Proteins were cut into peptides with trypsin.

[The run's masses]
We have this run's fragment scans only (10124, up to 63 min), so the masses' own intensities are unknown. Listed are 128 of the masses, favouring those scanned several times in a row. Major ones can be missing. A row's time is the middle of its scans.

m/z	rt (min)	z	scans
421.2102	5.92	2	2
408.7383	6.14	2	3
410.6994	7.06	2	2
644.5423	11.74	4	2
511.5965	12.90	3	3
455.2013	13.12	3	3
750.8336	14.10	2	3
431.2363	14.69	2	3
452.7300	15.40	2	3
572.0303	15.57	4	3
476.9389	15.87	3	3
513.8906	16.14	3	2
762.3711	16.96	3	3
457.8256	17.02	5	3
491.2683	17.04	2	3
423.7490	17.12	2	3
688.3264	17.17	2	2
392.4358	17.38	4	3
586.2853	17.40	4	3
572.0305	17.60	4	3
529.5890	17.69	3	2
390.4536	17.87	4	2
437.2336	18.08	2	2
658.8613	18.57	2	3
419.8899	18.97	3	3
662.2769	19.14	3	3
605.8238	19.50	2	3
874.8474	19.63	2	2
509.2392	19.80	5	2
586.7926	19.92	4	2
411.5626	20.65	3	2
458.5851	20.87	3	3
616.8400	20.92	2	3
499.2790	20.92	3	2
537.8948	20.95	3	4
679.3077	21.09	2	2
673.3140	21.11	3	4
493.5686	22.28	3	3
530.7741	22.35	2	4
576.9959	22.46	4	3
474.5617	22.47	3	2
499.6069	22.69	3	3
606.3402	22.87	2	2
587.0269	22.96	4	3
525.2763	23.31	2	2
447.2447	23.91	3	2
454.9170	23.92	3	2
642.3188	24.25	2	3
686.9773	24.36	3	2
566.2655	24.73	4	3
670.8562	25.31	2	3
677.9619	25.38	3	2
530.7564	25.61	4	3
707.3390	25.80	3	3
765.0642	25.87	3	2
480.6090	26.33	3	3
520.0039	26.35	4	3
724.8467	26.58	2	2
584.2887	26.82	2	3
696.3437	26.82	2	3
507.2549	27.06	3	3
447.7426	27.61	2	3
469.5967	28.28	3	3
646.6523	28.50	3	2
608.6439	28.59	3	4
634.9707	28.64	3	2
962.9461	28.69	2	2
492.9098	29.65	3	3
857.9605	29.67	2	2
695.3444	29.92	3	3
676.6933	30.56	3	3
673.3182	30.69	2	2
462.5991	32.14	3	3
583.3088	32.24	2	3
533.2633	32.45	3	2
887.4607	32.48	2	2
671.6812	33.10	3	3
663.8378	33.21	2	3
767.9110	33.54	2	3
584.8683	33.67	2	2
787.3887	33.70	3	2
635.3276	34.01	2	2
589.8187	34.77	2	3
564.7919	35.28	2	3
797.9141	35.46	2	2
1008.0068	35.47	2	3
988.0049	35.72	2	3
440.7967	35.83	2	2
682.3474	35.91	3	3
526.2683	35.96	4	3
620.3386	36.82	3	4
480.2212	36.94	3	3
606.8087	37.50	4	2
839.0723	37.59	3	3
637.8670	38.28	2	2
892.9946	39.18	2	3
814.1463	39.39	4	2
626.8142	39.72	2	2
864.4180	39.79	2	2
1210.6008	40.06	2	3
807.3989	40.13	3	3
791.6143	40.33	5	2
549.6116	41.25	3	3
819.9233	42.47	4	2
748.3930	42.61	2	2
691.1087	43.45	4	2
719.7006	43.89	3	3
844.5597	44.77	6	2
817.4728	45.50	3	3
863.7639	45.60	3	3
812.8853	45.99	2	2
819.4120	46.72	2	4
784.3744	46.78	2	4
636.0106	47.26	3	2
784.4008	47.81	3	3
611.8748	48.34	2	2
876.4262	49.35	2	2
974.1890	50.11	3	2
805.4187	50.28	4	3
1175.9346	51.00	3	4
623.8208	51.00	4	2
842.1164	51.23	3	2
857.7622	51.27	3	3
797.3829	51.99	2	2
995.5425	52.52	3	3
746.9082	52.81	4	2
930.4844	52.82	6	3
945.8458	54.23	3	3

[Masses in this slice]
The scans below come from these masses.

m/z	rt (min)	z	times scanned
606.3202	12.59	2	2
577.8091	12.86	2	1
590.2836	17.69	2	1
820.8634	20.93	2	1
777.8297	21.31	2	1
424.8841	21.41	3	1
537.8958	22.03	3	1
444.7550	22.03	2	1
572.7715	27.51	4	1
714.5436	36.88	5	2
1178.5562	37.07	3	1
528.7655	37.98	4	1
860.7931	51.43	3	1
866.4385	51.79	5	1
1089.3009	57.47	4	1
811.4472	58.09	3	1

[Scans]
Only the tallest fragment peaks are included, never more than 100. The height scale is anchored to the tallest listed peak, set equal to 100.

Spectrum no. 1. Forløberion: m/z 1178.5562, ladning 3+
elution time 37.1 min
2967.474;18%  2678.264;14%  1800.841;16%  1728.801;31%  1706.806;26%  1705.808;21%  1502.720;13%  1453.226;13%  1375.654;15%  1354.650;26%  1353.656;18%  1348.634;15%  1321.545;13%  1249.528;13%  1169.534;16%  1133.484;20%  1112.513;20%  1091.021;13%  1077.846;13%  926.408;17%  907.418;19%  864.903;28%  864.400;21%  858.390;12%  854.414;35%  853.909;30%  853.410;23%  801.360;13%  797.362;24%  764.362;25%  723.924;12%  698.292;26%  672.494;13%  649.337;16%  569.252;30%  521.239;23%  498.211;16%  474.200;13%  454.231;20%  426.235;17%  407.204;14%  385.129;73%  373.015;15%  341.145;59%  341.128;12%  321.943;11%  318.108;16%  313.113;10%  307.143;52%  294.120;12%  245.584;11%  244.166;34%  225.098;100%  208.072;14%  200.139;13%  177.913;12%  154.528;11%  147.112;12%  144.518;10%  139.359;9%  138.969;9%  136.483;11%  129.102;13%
Leading candidate: SHC(cam)IAEVEKDAIPENLPPLTADFAEDKDVC(cam)K and a sodium ion in place of a proton (+21.982 Da), position not fixed by the fragments
Conf.: 90%
Identified fragments: 147.112 y1 | 307.143 y2 | 521.239 y4 | 649.337 y5 | 764.362 y6 | 1705.808 y15 | 853.410 y15²⁺ | 1091.021 y19²⁺ | 225.098 b2 | 385.129 b3 | 498.211 b4 | 569.252 b5 | 698.292 b6 | 797.362 b7 | 926.408 b8 | 1169.534 b10 | 1353.656 b12 | 801.360 b14²⁺ | 858.390 b15²⁺ | 129.102 y1-H2O | 474.200 int. C(cam)IAE | 853.909 y15²⁺ M+1 | 854.414 y15²⁺ M+2 | 1354.650 b12 M+1 | 1706.806 y15 M+1

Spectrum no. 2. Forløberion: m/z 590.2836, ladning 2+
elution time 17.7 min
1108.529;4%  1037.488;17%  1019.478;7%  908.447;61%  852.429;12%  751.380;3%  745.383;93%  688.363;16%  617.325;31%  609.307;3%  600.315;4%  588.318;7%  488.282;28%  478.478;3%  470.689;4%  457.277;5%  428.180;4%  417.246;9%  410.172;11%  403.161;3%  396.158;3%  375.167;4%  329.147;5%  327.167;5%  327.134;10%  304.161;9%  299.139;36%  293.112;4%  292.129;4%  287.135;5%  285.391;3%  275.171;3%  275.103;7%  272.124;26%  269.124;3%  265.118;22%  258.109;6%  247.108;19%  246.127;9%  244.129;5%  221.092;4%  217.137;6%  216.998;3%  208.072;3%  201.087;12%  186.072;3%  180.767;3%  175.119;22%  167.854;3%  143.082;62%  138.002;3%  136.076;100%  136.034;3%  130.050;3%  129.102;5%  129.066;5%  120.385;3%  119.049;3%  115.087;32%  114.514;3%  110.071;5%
Leading candidate: AAEYGAEALER
Conf.: 99%
Identified fragments: 175.119 y1 | 304.161 y2 | 417.246 y3 | 488.282 y4 | 617.325 y5 | 688.363 y6 | 745.383 y7 | 908.447 y8 | 1037.488 y9 | 1108.529 y10 | 143.082 b2 | 272.124 b3 | 287.135 y2-NH3 | 1019.478 y9-H2O | 115.087 a2 | 244.129 a3 | 129.066 int. GA | 201.087 int. AE | 221.092 int. YG | 258.109 int. GAE | 265.118 int. EY-CO | 275.103 int. EY-H2O | 292.129 int. YGA | 293.112 int. EY | 329.147 int. GAEA | 136.076 immonium Y

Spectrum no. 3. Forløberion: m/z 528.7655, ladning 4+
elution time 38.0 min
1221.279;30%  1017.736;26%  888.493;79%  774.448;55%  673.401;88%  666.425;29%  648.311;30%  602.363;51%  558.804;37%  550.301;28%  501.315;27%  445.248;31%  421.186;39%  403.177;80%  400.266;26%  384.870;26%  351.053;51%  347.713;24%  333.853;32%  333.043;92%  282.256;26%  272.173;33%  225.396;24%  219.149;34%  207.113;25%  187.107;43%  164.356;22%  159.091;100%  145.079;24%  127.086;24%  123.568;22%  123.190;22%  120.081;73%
Leading candidate: FSWFVDDVEVNTATTKPR
Conf.: 99%
Identified fragments: 272.173 y2 | 400.266 y3 | 501.315 y4 | 602.363 y5 | 673.401 y6 | 774.448 y7 | 888.493 y8 | 558.804 y10²⁺ | 421.186 b3 | 403.177 b3-H2O | 207.113 a2 | 120.081 immonium F | 159.091 immonium W

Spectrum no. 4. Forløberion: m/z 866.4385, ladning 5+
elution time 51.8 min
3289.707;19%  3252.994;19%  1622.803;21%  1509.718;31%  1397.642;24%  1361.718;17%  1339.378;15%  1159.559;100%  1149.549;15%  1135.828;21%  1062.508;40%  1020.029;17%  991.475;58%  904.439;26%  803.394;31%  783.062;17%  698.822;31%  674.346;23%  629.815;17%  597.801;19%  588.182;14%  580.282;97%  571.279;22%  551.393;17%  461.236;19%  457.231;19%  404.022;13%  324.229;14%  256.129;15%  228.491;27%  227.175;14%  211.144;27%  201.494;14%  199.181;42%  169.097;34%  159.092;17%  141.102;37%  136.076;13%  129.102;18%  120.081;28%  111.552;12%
Leading candidate: ILDDLSPHDQFDLISFSSEATTWKPLLVPASTENVNEAK
Conf.: 90%
Identified fragments: 461.236 y4 | 674.346 y6 | 803.394 y7 | 904.439 y8 | 991.475 y9 | 1062.508 y10 | 1159.559 y11 | 580.282 y11²⁺ | 629.815 y12²⁺ | 227.175 b2 | 457.231 b4 | 698.822 b12²⁺ | 1509.718 b13 | 1622.803 b14 | 129.102 y1-H2O | 571.279 y11-H2O²⁺ | 199.181 a2 | 141.102 int. PA-CO | 169.097 int. PA | 211.144 int. PL | 256.129 int. PAS | 324.229 int. PLL | 120.081 immonium F | 159.092 immonium W

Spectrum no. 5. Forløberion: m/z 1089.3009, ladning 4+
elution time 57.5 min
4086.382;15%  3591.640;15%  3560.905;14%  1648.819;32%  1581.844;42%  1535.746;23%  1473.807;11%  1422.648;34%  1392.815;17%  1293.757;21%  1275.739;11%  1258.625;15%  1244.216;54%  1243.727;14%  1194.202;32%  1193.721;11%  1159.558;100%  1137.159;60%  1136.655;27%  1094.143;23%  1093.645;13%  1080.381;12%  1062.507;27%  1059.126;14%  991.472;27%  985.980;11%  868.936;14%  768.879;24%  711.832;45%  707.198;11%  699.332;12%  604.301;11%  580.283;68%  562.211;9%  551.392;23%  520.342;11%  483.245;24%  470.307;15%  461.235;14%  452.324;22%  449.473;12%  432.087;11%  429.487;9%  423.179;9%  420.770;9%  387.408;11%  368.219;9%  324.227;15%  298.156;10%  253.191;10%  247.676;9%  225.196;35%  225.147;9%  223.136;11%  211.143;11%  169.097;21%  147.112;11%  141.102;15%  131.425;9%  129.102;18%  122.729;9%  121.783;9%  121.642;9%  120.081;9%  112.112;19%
Leading candidate: (+26)-ILDDLSPHDQFDLISFSSEATTWKPLLVPASTENVNEAK
Conf.: 35%
Identified fragments: 147.112 y1 | 461.235 y4 | 991.472 y9 | 1062.507 y10 | 1159.558 y11 | 580.283 y11²⁺ | 1258.625 y12 | 1581.844 y15 | 253.191 b2 | 368.219 b3 | 483.245 b4 | 1422.648 b12 | 711.832 b12²⁺ | 1535.746 b13 | 1648.819 b14 | 129.102 y1-H2O | 112.112 a1 | 225.196 a2 | 141.102 int. PA-CO | 169.097 int. PA | 211.143 int. PL | 324.227 int. PLL | 452.324 int. KPLL | 120.081 immonium F

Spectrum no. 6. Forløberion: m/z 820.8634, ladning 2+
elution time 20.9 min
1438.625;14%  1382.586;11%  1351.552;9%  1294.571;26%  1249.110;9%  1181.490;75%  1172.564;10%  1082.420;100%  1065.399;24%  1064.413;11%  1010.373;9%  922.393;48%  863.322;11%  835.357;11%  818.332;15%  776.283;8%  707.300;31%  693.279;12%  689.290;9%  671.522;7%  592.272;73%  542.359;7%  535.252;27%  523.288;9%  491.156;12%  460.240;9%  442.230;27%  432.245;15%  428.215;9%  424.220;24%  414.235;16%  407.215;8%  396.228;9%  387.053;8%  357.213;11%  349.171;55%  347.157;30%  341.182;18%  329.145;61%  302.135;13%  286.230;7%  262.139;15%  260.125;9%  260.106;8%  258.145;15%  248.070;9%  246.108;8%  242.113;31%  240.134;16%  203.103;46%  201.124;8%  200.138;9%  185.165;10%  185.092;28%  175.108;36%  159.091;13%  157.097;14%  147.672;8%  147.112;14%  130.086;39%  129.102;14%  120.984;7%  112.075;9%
Leading candidate: TTGSIVC(cam)SQDGWSDK
Conf.: 99%
Identified fragments: 147.112 y1 | 262.139 y2 | 349.171 y3 | 535.252 y4 | 592.272 y5 | 707.300 y6 | 835.357 y7 | 922.393 y8 | 1082.420 y9 | 1181.490 y10 | 1294.571 y11 | 1438.625 y13 | 203.103 b2 | 260.125 b3 | 347.157 b4 | 460.240 b5 | 129.102 y1-H2O | 130.086 y1-NH3 | 689.290 y6-H2O | 818.332 y7-NH3 | 1064.413 y9-H2O | 1065.399 y9-NH3 | 185.092 b2-H2O | 242.113 b3-H2O | 329.145 b4-H2O | 442.230 b5-H2O | 175.108 a2 | 432.245 a5 | 201.124 int. SI | 240.134 int. GSI-H2O | 246.108 int. TGS | 248.070 int. C(cam)S | 258.145 int. GSI | 260.106 int. VC(cam) | 357.213 int. GSIV | 491.156 int. C(cam)SQD | 159.091 immonium W

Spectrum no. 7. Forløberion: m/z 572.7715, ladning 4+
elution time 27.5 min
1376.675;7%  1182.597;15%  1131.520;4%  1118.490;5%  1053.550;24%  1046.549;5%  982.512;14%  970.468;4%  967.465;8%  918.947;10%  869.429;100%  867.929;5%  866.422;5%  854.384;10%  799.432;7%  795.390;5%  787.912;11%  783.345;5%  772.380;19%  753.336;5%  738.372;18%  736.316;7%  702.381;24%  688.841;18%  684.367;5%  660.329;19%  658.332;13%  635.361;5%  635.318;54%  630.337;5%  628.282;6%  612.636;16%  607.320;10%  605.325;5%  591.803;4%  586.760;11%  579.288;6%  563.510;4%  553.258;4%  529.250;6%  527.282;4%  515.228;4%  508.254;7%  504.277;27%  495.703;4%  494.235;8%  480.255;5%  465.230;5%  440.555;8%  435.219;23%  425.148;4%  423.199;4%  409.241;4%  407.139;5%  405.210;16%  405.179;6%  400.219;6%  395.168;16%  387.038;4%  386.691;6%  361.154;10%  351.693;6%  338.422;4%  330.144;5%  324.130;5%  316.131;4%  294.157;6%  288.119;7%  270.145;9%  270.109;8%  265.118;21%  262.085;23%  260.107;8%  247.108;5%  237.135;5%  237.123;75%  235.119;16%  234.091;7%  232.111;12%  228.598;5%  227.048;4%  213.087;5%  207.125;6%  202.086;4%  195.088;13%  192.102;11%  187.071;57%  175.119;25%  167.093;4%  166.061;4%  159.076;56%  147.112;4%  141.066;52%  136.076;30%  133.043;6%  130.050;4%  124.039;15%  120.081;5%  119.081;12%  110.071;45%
Leading candidate: no reliable match

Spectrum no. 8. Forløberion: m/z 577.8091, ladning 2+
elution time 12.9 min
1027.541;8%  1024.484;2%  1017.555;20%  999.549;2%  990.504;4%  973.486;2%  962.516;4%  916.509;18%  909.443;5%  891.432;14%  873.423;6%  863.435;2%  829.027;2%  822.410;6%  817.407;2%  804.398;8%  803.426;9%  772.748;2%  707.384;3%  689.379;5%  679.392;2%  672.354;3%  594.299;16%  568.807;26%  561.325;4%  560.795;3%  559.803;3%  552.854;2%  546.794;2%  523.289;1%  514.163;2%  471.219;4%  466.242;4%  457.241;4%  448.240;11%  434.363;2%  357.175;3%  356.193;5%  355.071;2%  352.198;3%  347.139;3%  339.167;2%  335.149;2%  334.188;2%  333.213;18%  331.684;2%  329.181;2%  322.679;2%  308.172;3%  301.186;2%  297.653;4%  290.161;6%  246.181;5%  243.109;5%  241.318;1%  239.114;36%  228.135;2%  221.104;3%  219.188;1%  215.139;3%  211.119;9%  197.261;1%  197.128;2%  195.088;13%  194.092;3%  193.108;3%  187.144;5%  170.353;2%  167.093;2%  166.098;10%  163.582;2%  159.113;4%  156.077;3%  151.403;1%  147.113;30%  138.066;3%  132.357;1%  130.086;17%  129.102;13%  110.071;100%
Leading candidate: HTLNQIDSVK
Conf.: 99%
Identified fragments: 147.113 y1 | 246.181 y2 | 333.213 y3 | 448.240 y4 | 561.325 y5 | 689.379 y6 | 803.426 y7 | 916.509 y8 | 1017.555 y9 | 239.114 b2 | 352.198 b3 | 466.242 b4 | 594.299 b5 | 297.653 b5²⁺ | 707.384 b6 | 822.410 b7 | 909.443 b8 | 129.102 y1-H2O | 130.086 y1-NH3 | 672.354 y6-NH3 | 999.549 y9-H2O | 221.104 b2-H2O | 334.188 b3-H2O | 804.398 b7-H2O | 891.432 b8-H2O | 990.504 b9-H2O | 211.119 a2 | 679.392 a6 | 568.807 precursor-H2O²⁺ | 187.144 int. TL-CO | 197.128 int. TL-H2O | 215.139 int. TL | 228.135 int. LN | 243.109 int. NQ | 329.181 int. TLN | 356.193 int. LNQ | 357.175 int. QID | 457.241 int. TLNQ | 471.219 int. NQID | 110.071 immonium H

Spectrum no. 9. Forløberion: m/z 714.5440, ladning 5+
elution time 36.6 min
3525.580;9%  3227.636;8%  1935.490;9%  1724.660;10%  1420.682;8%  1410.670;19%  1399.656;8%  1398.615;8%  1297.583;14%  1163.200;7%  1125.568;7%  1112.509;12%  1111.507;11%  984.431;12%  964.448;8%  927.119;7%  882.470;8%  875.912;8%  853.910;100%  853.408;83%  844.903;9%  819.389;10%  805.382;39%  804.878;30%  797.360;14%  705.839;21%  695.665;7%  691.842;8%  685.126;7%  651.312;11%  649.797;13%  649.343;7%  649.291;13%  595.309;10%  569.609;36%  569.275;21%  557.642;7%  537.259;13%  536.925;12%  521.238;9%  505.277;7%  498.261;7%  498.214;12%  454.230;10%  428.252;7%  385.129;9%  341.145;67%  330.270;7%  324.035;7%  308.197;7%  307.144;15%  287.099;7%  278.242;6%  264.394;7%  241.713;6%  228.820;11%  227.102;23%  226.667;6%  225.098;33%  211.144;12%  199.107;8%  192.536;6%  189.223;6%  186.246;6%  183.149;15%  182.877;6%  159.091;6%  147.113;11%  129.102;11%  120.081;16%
Leading candidate: SHC(cam)IAEVEKD(cam)AIPENLPPLTADFAEDKDVC(cam)K
Conf.: 25%
Competing matches: SHC(cam)IAEVEK(cam)DAIPENLPPLTADFAEDKDVC(cam)K, 25%; SHC(cam)IAEVE(cam)KDAIPENLPPLTADFAEDKDVC(cam)K, 20%
The doubt is over which residue is modified.
Identified fragments (best match): 147.113 y1 | 307.144 y2 | 521.238 y4 | 964.448 y8 | 1111.507 y9 | 1398.615 y12 | 804.878 y14²⁺ | 536.925 y14³⁺ | 853.408 y15²⁺ | 569.275 y15³⁺ | 225.098 b2 | 385.129 b3 | 498.214 b4 | 797.360 b7 | 1297.583 b11 | 649.291 b11²⁺ | 1410.670 b12 | 705.839 b12²⁺ | 875.912 b15²⁺ | 129.102 y1-H2O | 844.903 y15-NH3²⁺ | 308.197 int. LPP | 341.145 int. PEN | 454.230 int. D(cam)AIP | 595.309 int. PPLTAD | 120.081 immonium F | 537.259 y14³⁺ M+1 | 569.609 y15³⁺ M+1 | 649.797 b11²⁺ M+1 | 805.382 y14²⁺ M+1 | 853.910 y15²⁺ M+1 | 1112.509 y9 M+1

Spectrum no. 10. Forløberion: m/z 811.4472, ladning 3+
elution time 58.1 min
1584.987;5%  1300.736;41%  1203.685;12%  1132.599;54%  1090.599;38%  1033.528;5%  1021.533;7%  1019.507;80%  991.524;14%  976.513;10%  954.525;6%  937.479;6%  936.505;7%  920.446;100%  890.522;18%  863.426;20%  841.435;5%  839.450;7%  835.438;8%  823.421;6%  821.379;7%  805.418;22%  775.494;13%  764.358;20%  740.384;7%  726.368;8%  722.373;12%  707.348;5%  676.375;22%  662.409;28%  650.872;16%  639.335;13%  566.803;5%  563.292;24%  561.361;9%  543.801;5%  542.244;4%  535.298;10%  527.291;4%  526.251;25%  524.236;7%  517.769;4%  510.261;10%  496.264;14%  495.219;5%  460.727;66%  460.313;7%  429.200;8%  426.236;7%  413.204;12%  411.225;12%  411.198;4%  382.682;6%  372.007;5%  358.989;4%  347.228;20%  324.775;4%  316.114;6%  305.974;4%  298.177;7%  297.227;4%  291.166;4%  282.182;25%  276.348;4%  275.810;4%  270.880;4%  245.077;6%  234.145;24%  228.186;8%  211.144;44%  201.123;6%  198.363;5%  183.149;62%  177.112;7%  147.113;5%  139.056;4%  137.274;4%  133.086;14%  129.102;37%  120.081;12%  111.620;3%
Leading candidate: (cam)-VPTAHLEDVLPLAEDITTILSK
Conf.: 45%
Competing matches: VPTAH(cam)LEDVLPLAEDITTILSK, 25%
The doubt is over which residue is modified.
Identified fragments (best match): 147.113 y1 | 234.145 y2 | 347.228 y3 | 460.313 y4 | 561.361 y5 | 662.409 y6 | 775.494 y7 | 890.522 y8 | 1090.599 y10 | 1203.685 y11 | 1300.736 y12 | 650.872 y12²⁺ | 426.236 b4 | 563.292 b5 | 676.375 b6 | 805.418 b7 | 920.446 b8 | 460.727 b8²⁺ | 1019.507 b9 | 510.261 b9²⁺ | 1132.599 b10 | 566.803 b10²⁺ | 129.102 a1 | 535.298 a5 | 991.524 a9 | 183.149 int. LP-CO | 201.123 int. LS | 211.144 int. LP | 245.077 int. ED | 282.182 int. PLA | 316.114 int. AED | 411.225 int. PLAE | 429.200 int. LAED | 495.219 int. HLED | 526.251 int. PLAED | 639.335 int. PLAEDI

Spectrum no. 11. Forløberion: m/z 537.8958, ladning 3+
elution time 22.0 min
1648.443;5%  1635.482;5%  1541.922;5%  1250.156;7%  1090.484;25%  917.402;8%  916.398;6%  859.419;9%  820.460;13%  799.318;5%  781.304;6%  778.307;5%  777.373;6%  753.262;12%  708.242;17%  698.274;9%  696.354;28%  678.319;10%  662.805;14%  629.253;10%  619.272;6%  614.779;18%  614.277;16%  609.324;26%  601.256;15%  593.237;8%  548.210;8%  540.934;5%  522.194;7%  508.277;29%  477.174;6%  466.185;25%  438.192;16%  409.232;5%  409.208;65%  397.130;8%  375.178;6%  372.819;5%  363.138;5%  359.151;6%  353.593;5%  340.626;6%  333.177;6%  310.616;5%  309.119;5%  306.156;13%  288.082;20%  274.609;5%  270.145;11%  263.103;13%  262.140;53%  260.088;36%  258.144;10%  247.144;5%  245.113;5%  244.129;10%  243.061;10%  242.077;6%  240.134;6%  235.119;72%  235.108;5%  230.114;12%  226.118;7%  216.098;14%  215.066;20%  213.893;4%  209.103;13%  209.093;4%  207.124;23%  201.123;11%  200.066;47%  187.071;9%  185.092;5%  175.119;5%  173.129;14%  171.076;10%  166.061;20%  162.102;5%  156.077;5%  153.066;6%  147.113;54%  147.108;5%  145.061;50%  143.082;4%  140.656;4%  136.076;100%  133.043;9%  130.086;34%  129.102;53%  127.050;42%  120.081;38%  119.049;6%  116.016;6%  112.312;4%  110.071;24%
Leading candidate: (cam)-DDPHAC(cam)YSTVFDK
Conf.: 40%
Competing matches: DD(cam)PHAC(cam)YSTVFDK, 20%; D(cam)DPHAC(cam)YSTVFDK, 15%
The doubt is over which residue is modified.
Identified fragments (best match): 147.113 y1 | 262.140 y2 | 409.208 y3 | 508.277 y4 | 609.324 y5 | 696.354 y6 | 859.419 y7 | 1090.484 y9 | 614.277 y10²⁺ | 662.805 y11²⁺ | 288.082 b2 | 522.194 b4 | 593.237 b5 | 753.262 b6 | 129.102 y1-H2O | 130.086 y1-NH3 | 244.129 y2-H2O | 245.113 y2-NH3 | 145.061 a1 | 260.088 a2 | 173.129 int. TV-CO | 201.123 int. TV | 207.124 int. PH-CO | 209.103 int. HA | 235.108 int. FD-CO | 235.119 int. PH | 247.144 int. VF | 263.103 int. FD | 306.156 int. PHA | 466.185 int. PHAC(cam) | 629.253 int. PHAC(cam)Y | 110.071 immonium H | 120.081 immonium F | 133.043 immonium C(cam) | 136.076 immonium Y | 614.779 y10²⁺ M+1

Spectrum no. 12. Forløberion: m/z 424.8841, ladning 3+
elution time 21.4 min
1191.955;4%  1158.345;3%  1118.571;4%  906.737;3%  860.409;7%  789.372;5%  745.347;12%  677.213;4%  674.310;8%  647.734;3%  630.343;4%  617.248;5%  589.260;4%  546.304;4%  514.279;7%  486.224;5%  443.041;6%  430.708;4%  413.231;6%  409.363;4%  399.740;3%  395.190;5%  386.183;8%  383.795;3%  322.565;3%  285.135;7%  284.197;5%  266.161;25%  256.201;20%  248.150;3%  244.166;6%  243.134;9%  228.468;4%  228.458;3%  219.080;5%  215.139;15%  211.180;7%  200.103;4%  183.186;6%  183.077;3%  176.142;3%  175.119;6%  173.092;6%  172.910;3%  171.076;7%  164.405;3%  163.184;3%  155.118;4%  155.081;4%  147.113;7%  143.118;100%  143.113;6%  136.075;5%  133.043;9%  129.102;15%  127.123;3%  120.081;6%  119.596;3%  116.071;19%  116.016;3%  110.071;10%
Leading candidate: (cam)-LLEAC(cam)TFHKP
Conf.: 70%
Identified fragments: 116.071 y1 | 244.166 y2 | 789.372 y6 | 395.190 y6²⁺ | 860.409 y7 | 430.708 y7²⁺ | 284.197 b2 | 386.183 y6-H2O²⁺ | 486.224 y8-H2O²⁺ | 143.118 a1 | 256.201 a2 | 215.139 int. LE-CO | 243.134 int. LE | 266.161 int. HK | 285.135 int. FH | 413.231 int. FHK | 514.279 int. TFHK | 110.071 immonium H | 120.081 immonium F | 133.043 immonium C(cam)

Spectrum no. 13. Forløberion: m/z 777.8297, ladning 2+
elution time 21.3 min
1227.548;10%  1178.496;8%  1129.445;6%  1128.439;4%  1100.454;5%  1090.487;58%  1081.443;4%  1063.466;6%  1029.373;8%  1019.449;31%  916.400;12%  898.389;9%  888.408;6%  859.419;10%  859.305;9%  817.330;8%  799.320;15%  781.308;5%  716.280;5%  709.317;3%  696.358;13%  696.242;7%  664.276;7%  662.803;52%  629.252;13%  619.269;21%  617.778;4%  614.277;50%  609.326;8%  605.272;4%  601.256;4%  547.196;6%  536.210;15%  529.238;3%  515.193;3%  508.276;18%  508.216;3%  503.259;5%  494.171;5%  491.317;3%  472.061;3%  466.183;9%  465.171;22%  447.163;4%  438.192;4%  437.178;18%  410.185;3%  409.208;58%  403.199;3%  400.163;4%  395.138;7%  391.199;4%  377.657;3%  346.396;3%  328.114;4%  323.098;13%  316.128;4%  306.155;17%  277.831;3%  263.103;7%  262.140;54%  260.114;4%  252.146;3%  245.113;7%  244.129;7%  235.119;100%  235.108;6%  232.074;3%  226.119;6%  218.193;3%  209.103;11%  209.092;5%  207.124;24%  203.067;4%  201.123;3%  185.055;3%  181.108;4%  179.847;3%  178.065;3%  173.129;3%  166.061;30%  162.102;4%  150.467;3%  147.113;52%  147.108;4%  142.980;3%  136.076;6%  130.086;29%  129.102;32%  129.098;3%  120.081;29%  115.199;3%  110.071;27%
Leading candidate: DDPHAC(cam)YSTVFDK
Conf.: 99%
Identified fragments: 147.113 y1 | 262.140 y2 | 409.208 y3 | 508.276 y4 | 609.326 y5 | 696.358 y6 | 859.419 y7 | 1019.449 y8 | 1090.487 y9 | 1227.548 y10 | 614.277 y10²⁺ | 662.803 y11²⁺ | 328.114 b3 | 465.171 b4 | 536.210 b5 | 696.242 b6 | 859.305 b7 | 129.102 y1-H2O | 130.086 y1-NH3 | 244.129 y2-H2O | 245.113 y2-NH3 | 391.199 y3-H2O | 605.272 y10-H2O²⁺ | 447.163 b4-H2O | 1029.373 b9-H2O | 515.193 b9-H2O²⁺ | 1128.439 b10-H2O | 203.067 a2 | 437.178 a4 | 508.216 a5 | 173.129 int. TV-CO | 181.108 int. HA-CO | 201.123 int. TV | 207.124 int. PH-CO | 209.103 int. HA | 232.074 int. AC(cam) | 235.108 int. FD-CO | 235.119 int. PH | 263.103 int. FD | 306.155 int. PHA | 395.138 int. AC(cam)Y | 466.183 int. PHAC(cam) | 629.252 int. PHAC(cam)Y | 716.280 int. PHAC(cam)YS | 110.071 immonium H | 120.081 immonium F | 136.076 immonium Y

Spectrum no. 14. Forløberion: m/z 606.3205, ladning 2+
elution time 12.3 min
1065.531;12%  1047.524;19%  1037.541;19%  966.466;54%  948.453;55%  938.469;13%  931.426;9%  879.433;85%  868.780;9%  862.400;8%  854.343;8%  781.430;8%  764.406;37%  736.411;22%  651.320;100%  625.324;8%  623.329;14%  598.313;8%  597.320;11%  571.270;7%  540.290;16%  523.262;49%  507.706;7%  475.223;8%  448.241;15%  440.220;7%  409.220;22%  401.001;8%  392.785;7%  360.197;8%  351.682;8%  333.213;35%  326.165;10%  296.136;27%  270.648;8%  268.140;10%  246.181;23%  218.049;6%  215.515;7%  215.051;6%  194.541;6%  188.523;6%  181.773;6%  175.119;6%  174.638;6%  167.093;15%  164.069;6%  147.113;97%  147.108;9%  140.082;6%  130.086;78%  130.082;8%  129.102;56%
Leading candidate: (cam)-HTLNQIDSVK
Conf.: 40%
Competing matches: H(cam)TLNQIDSVK, 30%
The doubt is over which residue is modified.
Identified fragments (best match): 147.113 y1 | 246.181 y2 | 333.213 y3 | 448.241 y4 | 296.136 b2 | 409.220 b3 | 523.262 b4 | 651.320 b5 | 326.165 b5²⁺ | 764.406 b6 | 879.433 b7 | 440.220 b7²⁺ | 966.466 b8 | 1065.531 b9 | 129.102 y1-H2O | 130.086 y1-NH3 | 862.400 b7-NH3 | 948.453 b8-H2O | 475.223 b8-NH3²⁺ | 1047.524 b9-H2O | 167.093 a1 | 268.140 a2 | 623.329 a5 | 736.411 a6 | 938.469 a8 | 1037.541 a9 | 597.320 precursor-H2O²⁺

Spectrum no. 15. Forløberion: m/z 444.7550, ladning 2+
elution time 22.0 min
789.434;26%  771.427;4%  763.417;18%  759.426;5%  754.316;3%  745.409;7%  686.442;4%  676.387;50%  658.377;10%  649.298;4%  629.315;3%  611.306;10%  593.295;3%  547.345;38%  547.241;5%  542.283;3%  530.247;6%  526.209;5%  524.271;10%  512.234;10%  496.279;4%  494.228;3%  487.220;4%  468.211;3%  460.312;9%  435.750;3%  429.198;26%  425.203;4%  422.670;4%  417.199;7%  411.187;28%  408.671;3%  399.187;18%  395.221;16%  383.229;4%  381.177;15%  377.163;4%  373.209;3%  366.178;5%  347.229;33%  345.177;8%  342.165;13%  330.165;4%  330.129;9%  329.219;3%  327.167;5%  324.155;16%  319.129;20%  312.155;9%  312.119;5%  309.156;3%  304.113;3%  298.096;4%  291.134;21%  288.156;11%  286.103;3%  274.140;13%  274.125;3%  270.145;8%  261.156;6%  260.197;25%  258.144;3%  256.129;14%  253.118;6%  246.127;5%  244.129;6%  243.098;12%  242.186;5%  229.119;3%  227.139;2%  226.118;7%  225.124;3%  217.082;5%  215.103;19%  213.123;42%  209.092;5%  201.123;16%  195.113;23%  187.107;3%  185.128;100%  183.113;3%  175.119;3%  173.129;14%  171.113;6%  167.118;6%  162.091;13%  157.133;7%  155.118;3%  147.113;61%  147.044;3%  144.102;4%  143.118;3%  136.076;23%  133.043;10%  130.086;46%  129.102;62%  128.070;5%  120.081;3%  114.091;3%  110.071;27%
Leading candidate: VAEETVIK
Conf.: 65%
Identified fragments: 147.113 y1 | 260.197 y2 | 460.312 y4 | 789.434 y7 | 395.221 y7²⁺ | 171.113 b2 | 429.198 b4 | 530.247 b5 | 629.315 b6 | 129.102 y1-H2O | 130.086 y1-NH3 | 242.186 y2-H2O | 771.427 y7-H2O | 411.187 b4-H2O | 512.234 b5-H2O | 611.306 b6-H2O | 143.118 a2 | 435.750 precursor-H2O²⁺ | 312.119 int. AEE-H2O | 312.155 int. ETV-H2O | 330.129 int. AEE | 330.165 int. ETV

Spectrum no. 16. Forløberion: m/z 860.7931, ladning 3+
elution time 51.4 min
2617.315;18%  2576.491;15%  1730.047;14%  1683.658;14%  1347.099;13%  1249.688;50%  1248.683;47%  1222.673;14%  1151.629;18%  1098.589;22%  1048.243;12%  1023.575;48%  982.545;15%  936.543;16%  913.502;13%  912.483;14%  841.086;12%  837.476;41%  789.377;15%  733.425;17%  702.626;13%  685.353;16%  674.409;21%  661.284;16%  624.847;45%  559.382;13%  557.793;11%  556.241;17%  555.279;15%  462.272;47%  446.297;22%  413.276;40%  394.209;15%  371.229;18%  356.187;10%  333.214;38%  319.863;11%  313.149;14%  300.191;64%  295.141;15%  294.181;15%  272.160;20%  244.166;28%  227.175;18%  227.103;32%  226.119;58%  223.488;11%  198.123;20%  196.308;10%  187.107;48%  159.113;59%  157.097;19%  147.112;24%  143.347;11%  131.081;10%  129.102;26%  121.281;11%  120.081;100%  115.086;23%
Leading candidate: SVLLMKPEAEFSPQSVYN(deam)LLSVK
Conf.: 99%
Identified fragments: 147.112 y1 | 333.214 y3 | 446.297 y4 | 559.382 y5 | 674.409 y6 | 837.476 y7 | 936.543 y8 | 1023.575 y9 | 1151.629 y10 | 1248.683 y11 | 624.847 y11²⁺ | 187.107 b2 | 300.191 b3 | 413.276 b4 | 1098.589 b10 | 129.102 y1-H2O | 159.113 a2 | 198.123 int. PQ-CO | 226.119 int. PQ | 227.103 int. PE | 227.175 int. LL | 295.141 int. SPQ-H2O | 313.149 int. SPQ | 661.284 int. PEAEFS | 120.081 immonium F | 1249.688 y11 M+1

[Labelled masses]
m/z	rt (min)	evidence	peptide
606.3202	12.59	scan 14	(cam)-HTLNQIDSVK (only a guess)
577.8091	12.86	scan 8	HTLNQIDSVK
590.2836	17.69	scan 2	AAEYGAEALER
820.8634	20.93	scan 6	TTGSIVC(cam)SQDGWSDK
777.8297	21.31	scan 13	DDPHAC(cam)YSTVFDK
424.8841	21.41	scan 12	(cam)-LLEAC(cam)TFHKP (uncertain)
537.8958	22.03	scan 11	(cam)-DDPHAC(cam)YSTVFDK (only a guess)
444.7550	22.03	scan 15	VAEETVIK (uncertain)
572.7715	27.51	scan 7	unknown
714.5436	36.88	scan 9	SHC(cam)IAEVEKD(cam)AIPENLPPLTADFAEDKDVC(cam)K (only a guess)
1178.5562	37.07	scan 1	SHC(cam)IAEVEKDAIPENLPPLTADFAEDKDVC(cam)K with a sodium ion in place of a proton (+21.982 Da); the site is not settled
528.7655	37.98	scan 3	FSWFVDDVEVNTATTKPR
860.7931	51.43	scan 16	SVLLMKPEAEFSPQSVYN(deam)LLSVK
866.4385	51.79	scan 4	ILDDLSPHDQFDLISFSSEATTWKPLLVPASTENVNEAK
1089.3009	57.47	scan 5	(+26)-ILDDLSPHDQFDLISFSSEATTWKPLLVPASTENVNEAK (only a guess)
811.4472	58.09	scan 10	(cam)-VPTAHLEDVLPLAEDITTILSK (only a guess)